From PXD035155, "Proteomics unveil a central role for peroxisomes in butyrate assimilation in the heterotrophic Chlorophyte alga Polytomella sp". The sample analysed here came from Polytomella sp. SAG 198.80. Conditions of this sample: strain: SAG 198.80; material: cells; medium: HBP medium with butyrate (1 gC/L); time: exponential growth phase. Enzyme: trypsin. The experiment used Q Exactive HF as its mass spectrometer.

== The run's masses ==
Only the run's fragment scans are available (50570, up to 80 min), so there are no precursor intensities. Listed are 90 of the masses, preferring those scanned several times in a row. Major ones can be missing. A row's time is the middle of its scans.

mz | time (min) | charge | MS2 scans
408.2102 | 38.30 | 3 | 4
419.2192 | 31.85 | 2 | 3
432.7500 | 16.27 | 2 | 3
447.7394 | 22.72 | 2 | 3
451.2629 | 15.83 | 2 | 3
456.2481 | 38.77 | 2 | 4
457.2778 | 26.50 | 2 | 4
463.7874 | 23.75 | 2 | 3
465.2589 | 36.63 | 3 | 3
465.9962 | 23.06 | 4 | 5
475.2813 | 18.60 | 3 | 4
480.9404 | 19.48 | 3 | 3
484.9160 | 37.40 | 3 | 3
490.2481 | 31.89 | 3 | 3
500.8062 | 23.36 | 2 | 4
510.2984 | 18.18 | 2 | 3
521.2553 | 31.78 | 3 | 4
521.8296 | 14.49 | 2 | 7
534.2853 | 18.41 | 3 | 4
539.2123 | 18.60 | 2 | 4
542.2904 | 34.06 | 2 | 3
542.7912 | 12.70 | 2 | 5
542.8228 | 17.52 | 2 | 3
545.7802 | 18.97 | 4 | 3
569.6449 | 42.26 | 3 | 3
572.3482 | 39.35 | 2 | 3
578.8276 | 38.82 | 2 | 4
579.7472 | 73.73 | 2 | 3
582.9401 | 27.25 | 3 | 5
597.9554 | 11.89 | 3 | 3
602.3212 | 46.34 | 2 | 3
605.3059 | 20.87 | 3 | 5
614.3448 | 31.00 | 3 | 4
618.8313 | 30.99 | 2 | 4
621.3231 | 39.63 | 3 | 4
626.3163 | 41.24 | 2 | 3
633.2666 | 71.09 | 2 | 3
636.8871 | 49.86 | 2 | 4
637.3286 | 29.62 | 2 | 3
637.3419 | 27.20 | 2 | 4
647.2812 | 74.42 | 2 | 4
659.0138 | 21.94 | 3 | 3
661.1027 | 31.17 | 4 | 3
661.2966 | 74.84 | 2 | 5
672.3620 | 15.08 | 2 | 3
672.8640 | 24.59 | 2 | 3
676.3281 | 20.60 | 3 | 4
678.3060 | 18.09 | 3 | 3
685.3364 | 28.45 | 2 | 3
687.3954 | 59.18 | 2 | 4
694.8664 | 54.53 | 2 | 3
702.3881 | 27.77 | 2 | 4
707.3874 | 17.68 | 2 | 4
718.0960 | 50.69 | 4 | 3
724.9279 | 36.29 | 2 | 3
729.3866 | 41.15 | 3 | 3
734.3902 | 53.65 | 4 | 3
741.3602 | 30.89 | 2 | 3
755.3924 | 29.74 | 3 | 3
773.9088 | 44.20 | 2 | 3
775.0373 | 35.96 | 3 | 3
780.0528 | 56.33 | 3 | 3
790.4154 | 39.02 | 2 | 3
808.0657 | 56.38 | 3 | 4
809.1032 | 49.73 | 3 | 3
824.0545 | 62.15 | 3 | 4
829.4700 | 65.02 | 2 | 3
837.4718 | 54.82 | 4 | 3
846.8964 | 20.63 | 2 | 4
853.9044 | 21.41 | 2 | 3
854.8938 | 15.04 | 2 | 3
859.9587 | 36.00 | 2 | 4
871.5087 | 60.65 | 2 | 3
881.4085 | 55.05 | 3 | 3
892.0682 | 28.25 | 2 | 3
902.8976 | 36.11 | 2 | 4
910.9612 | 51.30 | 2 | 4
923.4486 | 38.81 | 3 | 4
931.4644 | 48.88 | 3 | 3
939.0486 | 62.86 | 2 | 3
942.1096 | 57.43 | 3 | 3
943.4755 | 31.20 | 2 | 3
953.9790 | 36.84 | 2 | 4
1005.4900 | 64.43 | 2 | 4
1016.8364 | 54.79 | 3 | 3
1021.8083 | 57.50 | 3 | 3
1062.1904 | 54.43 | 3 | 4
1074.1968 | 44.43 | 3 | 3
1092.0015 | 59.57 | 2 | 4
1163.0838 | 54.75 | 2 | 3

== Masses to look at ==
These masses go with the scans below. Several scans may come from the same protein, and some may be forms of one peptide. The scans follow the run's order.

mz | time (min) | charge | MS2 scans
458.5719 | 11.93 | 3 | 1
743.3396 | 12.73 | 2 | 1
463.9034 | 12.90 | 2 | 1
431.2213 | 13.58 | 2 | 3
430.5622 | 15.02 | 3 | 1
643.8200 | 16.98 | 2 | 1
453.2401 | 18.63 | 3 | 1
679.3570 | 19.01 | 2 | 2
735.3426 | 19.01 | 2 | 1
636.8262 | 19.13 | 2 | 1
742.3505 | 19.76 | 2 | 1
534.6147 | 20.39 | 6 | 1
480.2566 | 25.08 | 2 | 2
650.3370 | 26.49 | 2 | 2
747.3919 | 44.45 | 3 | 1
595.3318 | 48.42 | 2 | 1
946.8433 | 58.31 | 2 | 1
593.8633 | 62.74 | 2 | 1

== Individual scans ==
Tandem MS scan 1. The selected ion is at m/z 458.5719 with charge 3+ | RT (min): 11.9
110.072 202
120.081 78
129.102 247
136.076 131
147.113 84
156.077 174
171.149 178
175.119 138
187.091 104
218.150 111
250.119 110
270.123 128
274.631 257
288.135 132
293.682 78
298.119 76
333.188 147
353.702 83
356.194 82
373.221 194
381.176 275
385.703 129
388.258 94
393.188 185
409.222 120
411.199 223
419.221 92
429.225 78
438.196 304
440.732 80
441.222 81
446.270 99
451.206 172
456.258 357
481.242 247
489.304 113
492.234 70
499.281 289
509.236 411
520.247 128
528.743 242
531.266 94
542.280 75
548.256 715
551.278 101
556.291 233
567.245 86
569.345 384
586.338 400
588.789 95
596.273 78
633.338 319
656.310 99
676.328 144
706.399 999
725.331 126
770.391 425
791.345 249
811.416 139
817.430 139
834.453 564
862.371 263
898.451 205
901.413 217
Peaks accounted for:
* 175.12 = y1 +R
* 373.22 = y3 +PT
* 520.25 = y4 +M(+15.99)
* 633.34 = y5 +L
* 770.39 = y6 +H
* 385.70 = y6^2
* 898.45 = y7 +Q
* 531.27 = y8^2 +Y
* 356.19 = y3-NH3
* 456.26 = y4-CH4SO
* 706.40 = y6-CH4SO
* 353.70 = y6-CH4SO^2
* 834.45 = y7-CH4SO
* 440.73 = y7-H2O^2
* 441.22 = y7-NH3^2
* 419.22 = b7-NH3^2
* 492.23 = b8-H2O^2
* 171.15 = a2
* 110.07 = Imm-H
* 136.08 = Imm-Y
Interpretation: VVNYQHLM(+15.99)PTR
ID confidence: 0.99

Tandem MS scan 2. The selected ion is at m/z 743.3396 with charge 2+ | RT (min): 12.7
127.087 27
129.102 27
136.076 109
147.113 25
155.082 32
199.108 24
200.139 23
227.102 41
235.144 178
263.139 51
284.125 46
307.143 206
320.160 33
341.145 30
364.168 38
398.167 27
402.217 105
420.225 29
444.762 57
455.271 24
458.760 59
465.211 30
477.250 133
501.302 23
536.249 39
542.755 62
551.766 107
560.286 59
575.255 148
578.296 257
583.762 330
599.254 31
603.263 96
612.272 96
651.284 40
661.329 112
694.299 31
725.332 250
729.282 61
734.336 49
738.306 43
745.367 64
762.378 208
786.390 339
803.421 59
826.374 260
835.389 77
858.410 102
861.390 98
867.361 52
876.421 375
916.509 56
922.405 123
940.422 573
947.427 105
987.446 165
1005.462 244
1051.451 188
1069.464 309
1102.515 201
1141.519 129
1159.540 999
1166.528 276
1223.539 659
Peaks accounted for:
* 147.11 = y1 +K
* 307.14 = y2 +C(+57.02)
* 420.23 = y3 +I
* 477.25 = y4 +G
* 578.30 = y5 +T
* 725.33 = y6 +M(+15.99)
* 826.37 = y7 +T
* 940.42 = y8 +N
* 1069.46 = y9 +E
* 1166.53 = y10 +P
* 583.76 = y10^2
* 1223.54 = y11 +G
* 612.27 = y11^2
* 263.14 = b2 +VY
* 320.16 = b3 +G
* 129.10 = y1-H2O
* 402.22 = y3-H2O
* 560.29 = y5-H2O
* 661.33 = y6-CH4SO
* 762.38 = y7-CH4SO
* 876.42 = y8-CH4SO
* 922.41 = y8-H2O
* 1005.46 = y9-CH4SO
* 1051.45 = y9-H2O
* 1102.52 = y10-CH4SO
* 551.77 = y10-CH4SO^2
* 1159.54 = y11-CH4SO
* 603.26 = y11-H2O^2
* 235.14 = a2
* 734.34 = parent-H2O^2
* 127.09 = int GP-CO
* 155.08 = int GP
* 199.11 = int PE-CO
* 227.10 = int PE
* 284.13 = int GPE
* 341.15 = int PEN
* 398.17 = int GPEN
* 136.08 = Imm-Y
Interpretation: VYGPENTM(+15.99)TGIC(+57.02)K
ID confidence: 0.99

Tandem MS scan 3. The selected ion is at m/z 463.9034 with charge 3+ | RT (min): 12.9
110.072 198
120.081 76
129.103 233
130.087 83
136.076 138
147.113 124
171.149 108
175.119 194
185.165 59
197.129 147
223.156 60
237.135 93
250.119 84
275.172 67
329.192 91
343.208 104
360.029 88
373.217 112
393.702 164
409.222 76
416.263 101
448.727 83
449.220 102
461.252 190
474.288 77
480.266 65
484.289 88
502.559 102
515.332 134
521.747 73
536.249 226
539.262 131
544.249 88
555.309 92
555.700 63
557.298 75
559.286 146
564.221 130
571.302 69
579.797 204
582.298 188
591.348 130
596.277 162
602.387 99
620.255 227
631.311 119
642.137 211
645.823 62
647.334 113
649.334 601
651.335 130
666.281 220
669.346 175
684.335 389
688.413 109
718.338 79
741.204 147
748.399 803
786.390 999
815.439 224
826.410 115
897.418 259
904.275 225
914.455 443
Relative to scan 1, this peptide measures about 15.99 Da heavier. Recurring here: that scan's y1 and y3. Shifted by that mass, divided by the ion's charge: scan 1's y4 to 536.25, y5 to 649.33, y6 to 786.39, y6^2 to 393.70, y7 to 914.46.
Peaks accounted for:
* 175.12 = y1 +R
* 373.22 = y3 +PT
* 536.25 = y4 +M(+31.99)
* 649.33 = y5 +L
* 786.39 = y6 +H
* 393.70 = y6^2
* 914.46 = y7 +Q
* 539.26 = y8^2 +Y
* 596.28 = y9^2 +N
* 645.82 = y10^2 +V
* 631.31 = y5-H2O
* 897.42 = y7-NH3
* 448.73 = y7-H2O^2
* 449.22 = y7-NH3^2
* 171.15 = a2
* 110.07 = Imm-H
* 136.08 = Imm-Y
Interpretation: VVNYQHLM(+31.99)PTR
ID confidence: 0.90

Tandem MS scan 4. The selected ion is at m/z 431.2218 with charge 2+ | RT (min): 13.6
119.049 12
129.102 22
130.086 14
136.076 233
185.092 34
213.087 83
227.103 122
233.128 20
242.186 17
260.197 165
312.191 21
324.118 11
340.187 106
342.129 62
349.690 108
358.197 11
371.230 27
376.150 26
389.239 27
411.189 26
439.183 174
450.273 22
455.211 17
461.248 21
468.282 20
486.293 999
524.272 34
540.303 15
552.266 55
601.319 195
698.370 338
Peaks accounted for:
* 260.20 = y2 +LK
* 213.09 = b2 +DP
* 342.13 = b3 +E
* 129.10 = y1-H2O
* 130.09 = y1-NH3
* 242.19 = y2-H2O
* 324.12 = b3-H2O
* 185.09 = a2
Interpretation: DPEM(+15.99)ILK
ID confidence: 0.50

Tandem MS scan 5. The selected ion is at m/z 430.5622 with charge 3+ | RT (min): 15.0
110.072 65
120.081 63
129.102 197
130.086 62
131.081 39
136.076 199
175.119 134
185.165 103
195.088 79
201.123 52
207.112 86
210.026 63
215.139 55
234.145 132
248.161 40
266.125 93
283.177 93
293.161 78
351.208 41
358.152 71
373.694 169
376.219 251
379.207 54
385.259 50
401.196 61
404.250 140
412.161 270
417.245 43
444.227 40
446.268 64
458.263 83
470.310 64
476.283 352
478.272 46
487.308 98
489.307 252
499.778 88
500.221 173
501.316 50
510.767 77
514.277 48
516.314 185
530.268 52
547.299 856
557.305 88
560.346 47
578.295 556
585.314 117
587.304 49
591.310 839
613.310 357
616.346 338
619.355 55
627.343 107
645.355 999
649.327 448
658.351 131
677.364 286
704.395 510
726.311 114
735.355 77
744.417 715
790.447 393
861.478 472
Peaks accounted for:
* 234.15 = y2 +SK
* 404.25 = y4 +GL
* 578.30 = y5 +C(+71.04)
* 677.36 = y6 +V
* 790.45 = y7 +L
* 861.48 = y8 +A
* 499.78 = y9^2 +H
* 500.22 = b5
* 613.31 = b6 +L
* 129.10 = y1-H2O
* 130.09 = y1-NH3
* 207.11 = a2
* 585.31 = a6
* 266.13 = int GHA
* 358.15 = int YGH
* 379.21 = int GHAL
* 444.23 = int LVC(+71.04)G
* 110.07 = Imm-H
* 136.08 = Imm-Y
Interpretation: AYGHALVC(+71.04)GLSK
ID confidence: 0.90

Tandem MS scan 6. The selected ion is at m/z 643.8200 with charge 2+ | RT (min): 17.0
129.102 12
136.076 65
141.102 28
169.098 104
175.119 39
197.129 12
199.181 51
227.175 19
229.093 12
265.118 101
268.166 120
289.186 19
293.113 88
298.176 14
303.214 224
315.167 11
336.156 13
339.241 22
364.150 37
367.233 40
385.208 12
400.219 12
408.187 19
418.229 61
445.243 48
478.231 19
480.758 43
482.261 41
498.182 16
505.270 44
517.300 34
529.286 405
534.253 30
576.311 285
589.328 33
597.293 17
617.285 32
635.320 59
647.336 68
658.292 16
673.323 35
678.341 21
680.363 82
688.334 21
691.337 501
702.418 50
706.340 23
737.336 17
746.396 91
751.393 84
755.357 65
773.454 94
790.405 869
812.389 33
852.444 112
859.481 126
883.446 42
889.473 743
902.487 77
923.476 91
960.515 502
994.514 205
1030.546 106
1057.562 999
Peaks accounted for:
* 289.19 = y3 +AAK
* 418.23 = y4 +E
* 517.30 = y5 +V
* 680.36 = y6 +Y
* 751.39 = y7 +A
* 852.44 = y8 +T
* 923.48 = y9 +A
* 994.51 = y10 +A
* 293.11 = b2 +YE
* 364.15 = b3 +A
* 129.10 = y1-H2O
* 400.22 = y4-H2O
* 265.12 = a2
* 336.16 = a3
* 136.08 = Imm-Y
Interpretation: YEAATAYVEAAK
ID confidence: 0.90

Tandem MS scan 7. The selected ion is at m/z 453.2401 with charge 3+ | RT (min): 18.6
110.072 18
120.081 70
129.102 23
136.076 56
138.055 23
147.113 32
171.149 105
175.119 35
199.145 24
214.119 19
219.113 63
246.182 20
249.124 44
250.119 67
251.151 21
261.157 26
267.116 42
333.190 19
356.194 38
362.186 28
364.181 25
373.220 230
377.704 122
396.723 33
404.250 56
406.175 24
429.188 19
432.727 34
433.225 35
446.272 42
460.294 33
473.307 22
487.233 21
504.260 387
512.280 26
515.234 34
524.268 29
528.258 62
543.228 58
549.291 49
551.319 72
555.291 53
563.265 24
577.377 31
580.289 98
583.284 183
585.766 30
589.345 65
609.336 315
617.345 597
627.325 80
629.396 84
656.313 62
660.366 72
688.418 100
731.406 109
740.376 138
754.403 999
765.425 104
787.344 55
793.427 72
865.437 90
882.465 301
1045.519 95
Relative to scan 1, the neutral mass is about 16.00 Da lighter. Shared peaks include that scan's y1 and y3. Moved by the same mass, divided by the ion's charge: scan 1's y4 to 504.26, y5 to 617.35, y6 to 754.40, y6^2 to 377.70, y7 to 882.47.
Peaks accounted for:
* 175.12 = y1 +R
* 373.22 = y3 +PT
* 504.26 = y4 +M
* 617.35 = y5 +L
* 754.40 = y6 +H
* 377.70 = y6^2
* 882.47 = y7 +Q
* 1045.52 = y8 +Y
* 580.29 = y9^2 +N
* 199.15 = b2 +VV
* 356.19 = y3-NH3
* 487.23 = y4-NH3
* 865.44 = y7-NH3
* 432.73 = y7-H2O^2
* 433.23 = y7-NH3^2
* 362.19 = b6-H2O^2
* 171.15 = a2
* 214.12 = int VN
* 251.15 = int HL
* 406.18 = int NYQ
* 429.19 = int YQH
* 543.23 = int NYQH
* 110.07 = Imm-H
* 136.08 = Imm-Y
Interpretation: VVNYQHLMPTR
ID confidence: 0.99

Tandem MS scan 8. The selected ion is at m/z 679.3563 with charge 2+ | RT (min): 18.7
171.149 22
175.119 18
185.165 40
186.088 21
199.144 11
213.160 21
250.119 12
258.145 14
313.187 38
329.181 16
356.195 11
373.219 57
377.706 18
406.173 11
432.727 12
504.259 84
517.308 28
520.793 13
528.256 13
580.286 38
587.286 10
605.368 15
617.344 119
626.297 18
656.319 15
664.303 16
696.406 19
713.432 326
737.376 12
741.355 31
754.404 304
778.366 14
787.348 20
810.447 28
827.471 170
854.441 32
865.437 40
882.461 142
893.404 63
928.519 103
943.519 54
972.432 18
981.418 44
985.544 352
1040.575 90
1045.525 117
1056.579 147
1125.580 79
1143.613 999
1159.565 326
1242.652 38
The same neutral mass as scan 7, in a different charge state and at about the same time. The peaks in common include scan 7's y3, y4, y5, y6, y6^2, y7, y8 and y9^2.
Peaks accounted for:
* 175.12 = y1 +R
* 373.22 = y3 +PT
* 504.26 = y4 +M
* 617.34 = y5 +L
* 754.40 = y6 +H
* 377.71 = y6^2
* 882.46 = y7 +Q
* 1045.53 = y8 +Y
* 1159.57 = y9 +N
* 580.29 = y9^2
* 199.14 = b2 +VV
* 313.19 = b3 +N
* 356.20 = y3-NH3
* 737.38 = y6-NH3
* 865.44 = y7-NH3
* 432.73 = y7-H2O^2
* 587.29 = b5-NH3
* 171.15 = a2
* 406.17 = int NYQ
Interpretation: VVNYQHLMPTR
ID confidence: 0.99
Looks chimeric with: IVSAGTNPVQLTR/2 at m/z 678.39, with b2 213.16, y4 517.31, y6 713.43, y7 827.47, y8 928.52, y9 985.54, y10 1056.58, y11 1143.61

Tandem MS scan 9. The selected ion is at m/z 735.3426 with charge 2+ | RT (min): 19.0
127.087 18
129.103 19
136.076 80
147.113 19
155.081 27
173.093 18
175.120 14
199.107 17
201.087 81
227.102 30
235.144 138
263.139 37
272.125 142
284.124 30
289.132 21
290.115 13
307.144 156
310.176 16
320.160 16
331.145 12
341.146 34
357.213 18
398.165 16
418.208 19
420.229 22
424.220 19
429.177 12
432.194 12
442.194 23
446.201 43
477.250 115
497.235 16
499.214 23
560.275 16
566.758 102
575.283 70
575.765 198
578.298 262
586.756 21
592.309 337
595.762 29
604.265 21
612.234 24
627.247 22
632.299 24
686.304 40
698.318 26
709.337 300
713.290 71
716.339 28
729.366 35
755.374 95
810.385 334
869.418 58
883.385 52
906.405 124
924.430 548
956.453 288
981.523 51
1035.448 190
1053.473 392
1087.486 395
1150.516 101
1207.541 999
Relative to scan 2, the neutral mass is about 15.99 Da lighter. The peaks in common include scan 2's b2, b3, y1, y2, y3, y4 and y5. Shifted by that mass: that scan's y6 to 709.34, y7 to 810.39, y8 to 924.43, y9 to 1053.47, y10 to 1150.52.
Peaks accounted for:
* 147.11 = y1 +K
* 307.14 = y2 +C(+57.02)
* 420.23 = y3 +I
* 477.25 = y4 +G
* 578.30 = y5 +T
* 709.34 = y6 +M
* 810.39 = y7 +T
* 924.43 = y8 +N
* 1053.47 = y9 +E
* 1150.52 = y10 +P
* 575.77 = y10^2
* 1207.54 = y11 +G
* 263.14 = b2 +VY
* 320.16 = b3 +G
* 129.10 = y1-H2O
* 289.13 = y2-H2O
* 290.12 = y2-NH3
* 1035.45 = y9-H2O
* 566.76 = y10-H2O^2
* 595.76 = y11-NH3^2
* 235.14 = a2
* 127.09 = int GP-CO
* 155.08 = int GP
* 199.11 = int PE-CO
* 227.10 = int PE
* 284.12 = int GPE
* 331.15 = int GIC(+57.02)
* 341.15 = int PEN
* 398.17 = int GPEN
* 432.19 = int TGIC(+57.02)
* 442.19 = int PENT
* 136.08 = Imm-Y
Interpretation: VYGPENTMTGIC(+57.02)K
ID confidence: 0.99

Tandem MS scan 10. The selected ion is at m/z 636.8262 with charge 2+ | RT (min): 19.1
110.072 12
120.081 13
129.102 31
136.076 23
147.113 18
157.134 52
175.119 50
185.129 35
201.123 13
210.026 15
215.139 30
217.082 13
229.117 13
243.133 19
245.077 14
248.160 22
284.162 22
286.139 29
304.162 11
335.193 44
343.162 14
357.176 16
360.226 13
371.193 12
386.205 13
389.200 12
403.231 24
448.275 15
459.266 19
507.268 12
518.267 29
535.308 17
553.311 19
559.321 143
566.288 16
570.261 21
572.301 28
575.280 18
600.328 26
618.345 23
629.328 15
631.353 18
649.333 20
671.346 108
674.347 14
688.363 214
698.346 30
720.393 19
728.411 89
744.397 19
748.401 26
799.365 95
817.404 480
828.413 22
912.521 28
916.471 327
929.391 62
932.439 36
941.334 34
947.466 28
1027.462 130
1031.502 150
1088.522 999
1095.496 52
Peaks accounted for:
* 175.12 = y1 +R
* 304.16 = y2 +E
* 403.23 = y3 +V
* 559.32 = y5 +GV
* 688.36 = y6 +E
* 817.40 = y7 +E
* 916.47 = y8 +V
* 1031.50 = y9 +D
* 1088.52 = y10 +G
* 185.13 = b2 +AL
* 357.18 = b4 +GD
* 386.21 = y3-NH3
* 157.13 = a2
* 201.12 = int VE-CO
* 229.12 = int VE
* 286.14 = int LGD
Interpretation: ALGDVEEGVVER
ID confidence: 0.99

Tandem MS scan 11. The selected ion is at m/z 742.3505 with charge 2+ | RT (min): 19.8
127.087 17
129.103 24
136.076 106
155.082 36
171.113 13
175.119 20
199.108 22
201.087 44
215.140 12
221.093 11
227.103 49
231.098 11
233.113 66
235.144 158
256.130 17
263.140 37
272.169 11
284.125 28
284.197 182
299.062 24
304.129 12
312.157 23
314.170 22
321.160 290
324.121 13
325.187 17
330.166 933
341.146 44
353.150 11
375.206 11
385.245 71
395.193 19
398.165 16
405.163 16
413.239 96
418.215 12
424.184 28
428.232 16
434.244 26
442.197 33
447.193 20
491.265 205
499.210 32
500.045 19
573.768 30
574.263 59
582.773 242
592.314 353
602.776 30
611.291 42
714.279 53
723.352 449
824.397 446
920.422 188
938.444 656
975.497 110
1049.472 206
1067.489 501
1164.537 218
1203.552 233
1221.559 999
Against scan 9, this peptide measures about 14.02 Da heavier. Recurring here: that scan's b2. Moved by the same mass: scan 9's y2 to 321.16, y3 to 434.24, y4 to 491.27, y5 to 592.31, y6 to 723.35.
Peaks accounted for:
* 321.16 = y2 +C(+71.04)K
* 434.24 = y3 +I
* 491.27 = y4 +G
* 592.31 = y5 +T
* 723.35 = y6 +M
* 824.40 = y7 +T
* 938.44 = y8 +N
* 1067.49 = y9 +E
* 1164.54 = y10 +P
* 582.77 = y10^2
* 1221.56 = y11 +G
* 611.29 = y11^2
* 263.14 = b2 +VY
* 129.10 = y1-H2O
* 304.13 = y2-NH3
* 1049.47 = y9-H2O
* 573.77 = y10-H2O^2
* 574.26 = y10-NH3^2
* 1203.55 = y11-H2O
* 602.78 = y11-NH3^2
* 235.14 = a2
* 127.09 = int GP-CO
* 155.08 = int GP
* 171.11 = int GI
* 199.11 = int PE-CO
* 221.09 = int YG
* 227.10 = int PE
* 284.13 = int GPE
* 341.15 = int PEN
* 398.17 = int GPEN
* 442.20 = int PENT
* 136.08 = Imm-Y
Interpretation: VYGPENTMTGIC(+71.04)K
ID confidence: 0.75

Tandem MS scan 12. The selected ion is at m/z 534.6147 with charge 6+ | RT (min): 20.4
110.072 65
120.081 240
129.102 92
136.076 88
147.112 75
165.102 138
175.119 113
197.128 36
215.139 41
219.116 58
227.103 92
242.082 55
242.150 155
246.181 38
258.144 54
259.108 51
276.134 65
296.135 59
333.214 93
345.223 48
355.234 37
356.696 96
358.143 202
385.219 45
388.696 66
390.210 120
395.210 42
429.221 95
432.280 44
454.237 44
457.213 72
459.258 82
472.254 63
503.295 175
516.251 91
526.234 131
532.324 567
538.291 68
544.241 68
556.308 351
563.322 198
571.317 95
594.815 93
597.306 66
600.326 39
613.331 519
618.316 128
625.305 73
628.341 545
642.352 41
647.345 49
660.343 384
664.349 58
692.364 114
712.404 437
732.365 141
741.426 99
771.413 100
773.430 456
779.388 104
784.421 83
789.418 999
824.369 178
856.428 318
Peaks accounted for: -
Interpretation: unknown

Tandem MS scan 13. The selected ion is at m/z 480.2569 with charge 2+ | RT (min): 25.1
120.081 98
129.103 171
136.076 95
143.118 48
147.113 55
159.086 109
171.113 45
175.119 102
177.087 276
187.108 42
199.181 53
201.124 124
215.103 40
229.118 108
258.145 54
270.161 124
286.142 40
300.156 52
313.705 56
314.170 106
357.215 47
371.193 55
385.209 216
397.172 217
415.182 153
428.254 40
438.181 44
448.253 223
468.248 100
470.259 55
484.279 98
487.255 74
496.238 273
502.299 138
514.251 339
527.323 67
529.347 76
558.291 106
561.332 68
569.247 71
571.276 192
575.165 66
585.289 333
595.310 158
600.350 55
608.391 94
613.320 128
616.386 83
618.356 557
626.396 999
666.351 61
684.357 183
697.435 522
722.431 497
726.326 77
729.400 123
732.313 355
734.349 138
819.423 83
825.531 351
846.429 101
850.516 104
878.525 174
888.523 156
Peaks accounted for:
* 177.09 = y2 +SA
* 300.16 = b3 +EAV
* 415.18 = b4 +D
* 514.25 = b5 +V
* 613.32 = b6 +V
* 684.36 = b7 +A
* 258.15 = y3-H2O
* 428.25 = y5-H2O
* 527.32 = y6-H2O
* 397.17 = b4-H2O
* 496.24 = b5-H2O
* 595.31 = b6-H2O
* 666.35 = b7-H2O
* 286.14 = int AVD
* 314.17 = int VDV
* 357.22 = int VAVS
* 385.21 = int AVDV
Interpretation: EAVDVVAVSA
ID confidence: 0.99

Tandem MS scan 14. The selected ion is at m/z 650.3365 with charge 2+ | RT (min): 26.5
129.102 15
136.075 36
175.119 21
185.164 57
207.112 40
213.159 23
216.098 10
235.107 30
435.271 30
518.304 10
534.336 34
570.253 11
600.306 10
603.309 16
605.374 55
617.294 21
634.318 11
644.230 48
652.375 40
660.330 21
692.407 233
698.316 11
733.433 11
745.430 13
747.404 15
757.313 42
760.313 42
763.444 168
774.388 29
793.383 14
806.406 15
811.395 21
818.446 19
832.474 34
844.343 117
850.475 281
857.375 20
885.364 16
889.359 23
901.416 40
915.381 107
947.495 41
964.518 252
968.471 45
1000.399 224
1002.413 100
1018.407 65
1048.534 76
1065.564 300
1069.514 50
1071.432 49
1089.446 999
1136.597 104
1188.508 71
Peaks accounted for:
* 175.12 = y1 +R
* 435.27 = y3 +LF
* 534.34 = y4 +V
* 605.37 = y5 +A
* 692.41 = y6 +S
* 763.44 = y7 +A
* 850.48 = y8 +S
* 964.52 = y9 +N
* 1065.56 = y10 +T
* 1136.60 = y11 +A
* 235.11 = b2 +YA
* 745.43 = y7-H2O
* 947.50 = y9-NH3
* 1048.53 = y10-NH3
* 207.11 = a2
* 185.16 = int VL-CO
* 213.16 = int VL
* 216.10 = int TN
* 136.08 = Imm-Y
Interpretation: YATNSASAVLFR
ID confidence: 0.99

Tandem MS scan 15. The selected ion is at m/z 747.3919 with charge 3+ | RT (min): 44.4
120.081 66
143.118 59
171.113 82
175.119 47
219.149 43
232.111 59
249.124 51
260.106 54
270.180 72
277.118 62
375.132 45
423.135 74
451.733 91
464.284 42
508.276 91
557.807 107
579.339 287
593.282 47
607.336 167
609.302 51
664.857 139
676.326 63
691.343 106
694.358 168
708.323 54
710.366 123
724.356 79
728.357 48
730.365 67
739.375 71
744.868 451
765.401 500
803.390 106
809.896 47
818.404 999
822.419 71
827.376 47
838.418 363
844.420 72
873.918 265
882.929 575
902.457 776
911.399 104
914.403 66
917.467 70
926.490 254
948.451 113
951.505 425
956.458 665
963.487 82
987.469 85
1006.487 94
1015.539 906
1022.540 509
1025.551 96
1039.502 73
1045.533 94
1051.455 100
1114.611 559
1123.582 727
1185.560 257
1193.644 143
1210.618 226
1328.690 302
Peaks accounted for: -
Interpretation: none found

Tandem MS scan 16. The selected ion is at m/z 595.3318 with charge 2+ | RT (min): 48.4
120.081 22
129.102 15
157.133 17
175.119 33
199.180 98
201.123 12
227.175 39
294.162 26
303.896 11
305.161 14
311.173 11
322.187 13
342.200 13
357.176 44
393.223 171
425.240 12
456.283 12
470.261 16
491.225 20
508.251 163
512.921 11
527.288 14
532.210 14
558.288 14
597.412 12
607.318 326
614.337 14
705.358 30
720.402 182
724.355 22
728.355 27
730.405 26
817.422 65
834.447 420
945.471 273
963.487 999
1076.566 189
Peaks accounted for:
* 175.12 = y1 +R
* 322.19 = y2 +F
* 393.22 = y3 +A
* 508.25 = y4 +D
* 607.32 = y5 +V
* 720.40 = y6 +L
* 834.45 = y7 +N
* 963.49 = y8 +E
* 1076.57 = y9 +L
* 227.18 = b2 +LL
* 470.26 = b4 +EN
* 305.16 = y2-NH3
* 491.23 = y4-NH3
* 817.42 = y7-NH3
* 945.47 = y8-H2O
* 199.18 = a2
* 357.18 = int LEN
* 120.08 = Imm-F
Interpretation: LLENLVDAFR
ID confidence: 0.99

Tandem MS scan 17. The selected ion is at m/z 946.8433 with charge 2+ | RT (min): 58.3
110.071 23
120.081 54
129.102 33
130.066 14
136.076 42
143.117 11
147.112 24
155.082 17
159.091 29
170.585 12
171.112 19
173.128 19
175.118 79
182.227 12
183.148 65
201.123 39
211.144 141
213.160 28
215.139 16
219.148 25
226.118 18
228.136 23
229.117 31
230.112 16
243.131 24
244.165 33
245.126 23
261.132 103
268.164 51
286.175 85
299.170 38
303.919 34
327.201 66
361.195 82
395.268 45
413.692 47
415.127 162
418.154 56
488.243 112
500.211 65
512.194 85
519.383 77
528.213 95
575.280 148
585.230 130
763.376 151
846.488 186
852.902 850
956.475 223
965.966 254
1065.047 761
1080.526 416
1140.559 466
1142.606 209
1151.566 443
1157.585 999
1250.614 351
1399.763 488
Peaks accounted for: -
Interpretation: unidentified

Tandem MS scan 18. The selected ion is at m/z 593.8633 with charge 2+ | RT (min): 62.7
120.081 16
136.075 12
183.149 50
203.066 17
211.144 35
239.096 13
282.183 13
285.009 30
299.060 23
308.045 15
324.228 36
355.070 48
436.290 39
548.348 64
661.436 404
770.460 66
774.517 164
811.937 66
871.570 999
Peaks accounted for:
* 548.35 = y4
* 661.44 = y5 +L
* 774.52 = y6 +I
* 871.57 = y7 +P
* 436.29 = y7^2
* 203.07 = b2 +SD
* 183.15 = int IP-CO
* 211.14 = int IP
* 324.23 = int IPI
* 120.08 = Imm-F
Interpretation: SDIPILILFR
ID confidence: 0.99

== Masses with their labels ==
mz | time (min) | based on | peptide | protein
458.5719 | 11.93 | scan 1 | VVNYQHLM(+15.99)PTR | 60S ribosomal protein L27 (A0A7S0YD97)
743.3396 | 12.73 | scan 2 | VYGPENTM(+15.99)TGIC(+57.02)K | ATP citrate synthase (A0A6U0YAY1)
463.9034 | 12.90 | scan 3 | VVNYQHLM(+31.99)PTR | 60S ribosomal protein L27 (A0A7S0YD97)
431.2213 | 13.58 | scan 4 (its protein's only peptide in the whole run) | DPEM(+15.99)ILK (uncertain) | Uncharacterized protein (A0A7S0VAB4), if the peptide is right (rests on one peptide)
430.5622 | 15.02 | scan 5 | AYGHALVC(+71.04)GLSK | 60S ribosomal protein L27 (A0A7S0YD97)
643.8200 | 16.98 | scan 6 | YEAATAYVEAAK | Uncharacterized protein (A0A7S0VHJ8)
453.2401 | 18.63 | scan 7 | VVNYQHLMPTR | 60S ribosomal protein L27 (A0A7S0YD97)
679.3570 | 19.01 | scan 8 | VVNYQHLMPTR | 60S ribosomal protein L27 (A0A7S0YD97)
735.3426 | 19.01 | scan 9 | VYGPENTMTGIC(+57.02)K | ATP citrate synthase (A0A6U0YAY1)
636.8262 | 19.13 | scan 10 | ALGDVEEGVVER | aspartyl aminopeptidase (A0A7S0UPF8)
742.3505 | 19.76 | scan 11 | VYGPENTMTGIC(+71.04)K (uncertain) | ATP citrate synthase (A0A6U0YAY1), if the peptide is right
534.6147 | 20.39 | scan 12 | not assigned | -
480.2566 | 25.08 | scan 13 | EAVDVVAVSA | ATP citrate synthase (A0A6U0YAY1)
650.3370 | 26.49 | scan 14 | YATNSASAVLFR | aspartyl aminopeptidase (A0A7S0UPF8)
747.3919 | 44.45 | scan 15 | not assigned | -
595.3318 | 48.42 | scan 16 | LLENLVDAFR | Uncharacterized protein (A0A7S0VHJ8)
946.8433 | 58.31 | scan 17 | not assigned | -
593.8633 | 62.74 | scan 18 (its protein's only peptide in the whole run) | SDIPILILFR | DNA-directed RNA polymerase subunit beta (A0A7S0YCC4) (rests on one peptide)

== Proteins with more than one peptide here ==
- Scans 1, 3, 5, 7 and 8: 2 peptides of 60S ribosomal protein L27 (PPAR00522_LOCUS6452, A0A7S0YD97, Polytomella parva). These scans cover residues 36-47 and 73-83 of its 135 residues.
- Scans 2, 9 and 13: 2 peptides of ATP citrate synthase (PPAR00522_LOCUS18302, A0A6U0YAY1, Polytomella parva). These scans cover residues 421-443 of its 443 residues. Scan 11 may belong here too.
- Scans 6 and 16: 2 peptides of Uncharacterized protein (PPAR00522_LOCUS18841, A0A7S0VHJ8, Polytomella parva). These scans cover residues 72-83 and 236-245 of its 299 residues.
- Scans 10 and 14: 2 peptides of aspartyl aminopeptidase (PPAR00522_LOCUS1996, A0A7S0UPF8, Polytomella parva). These scans cover residues 105-116 and 162-173 of its 277 residues.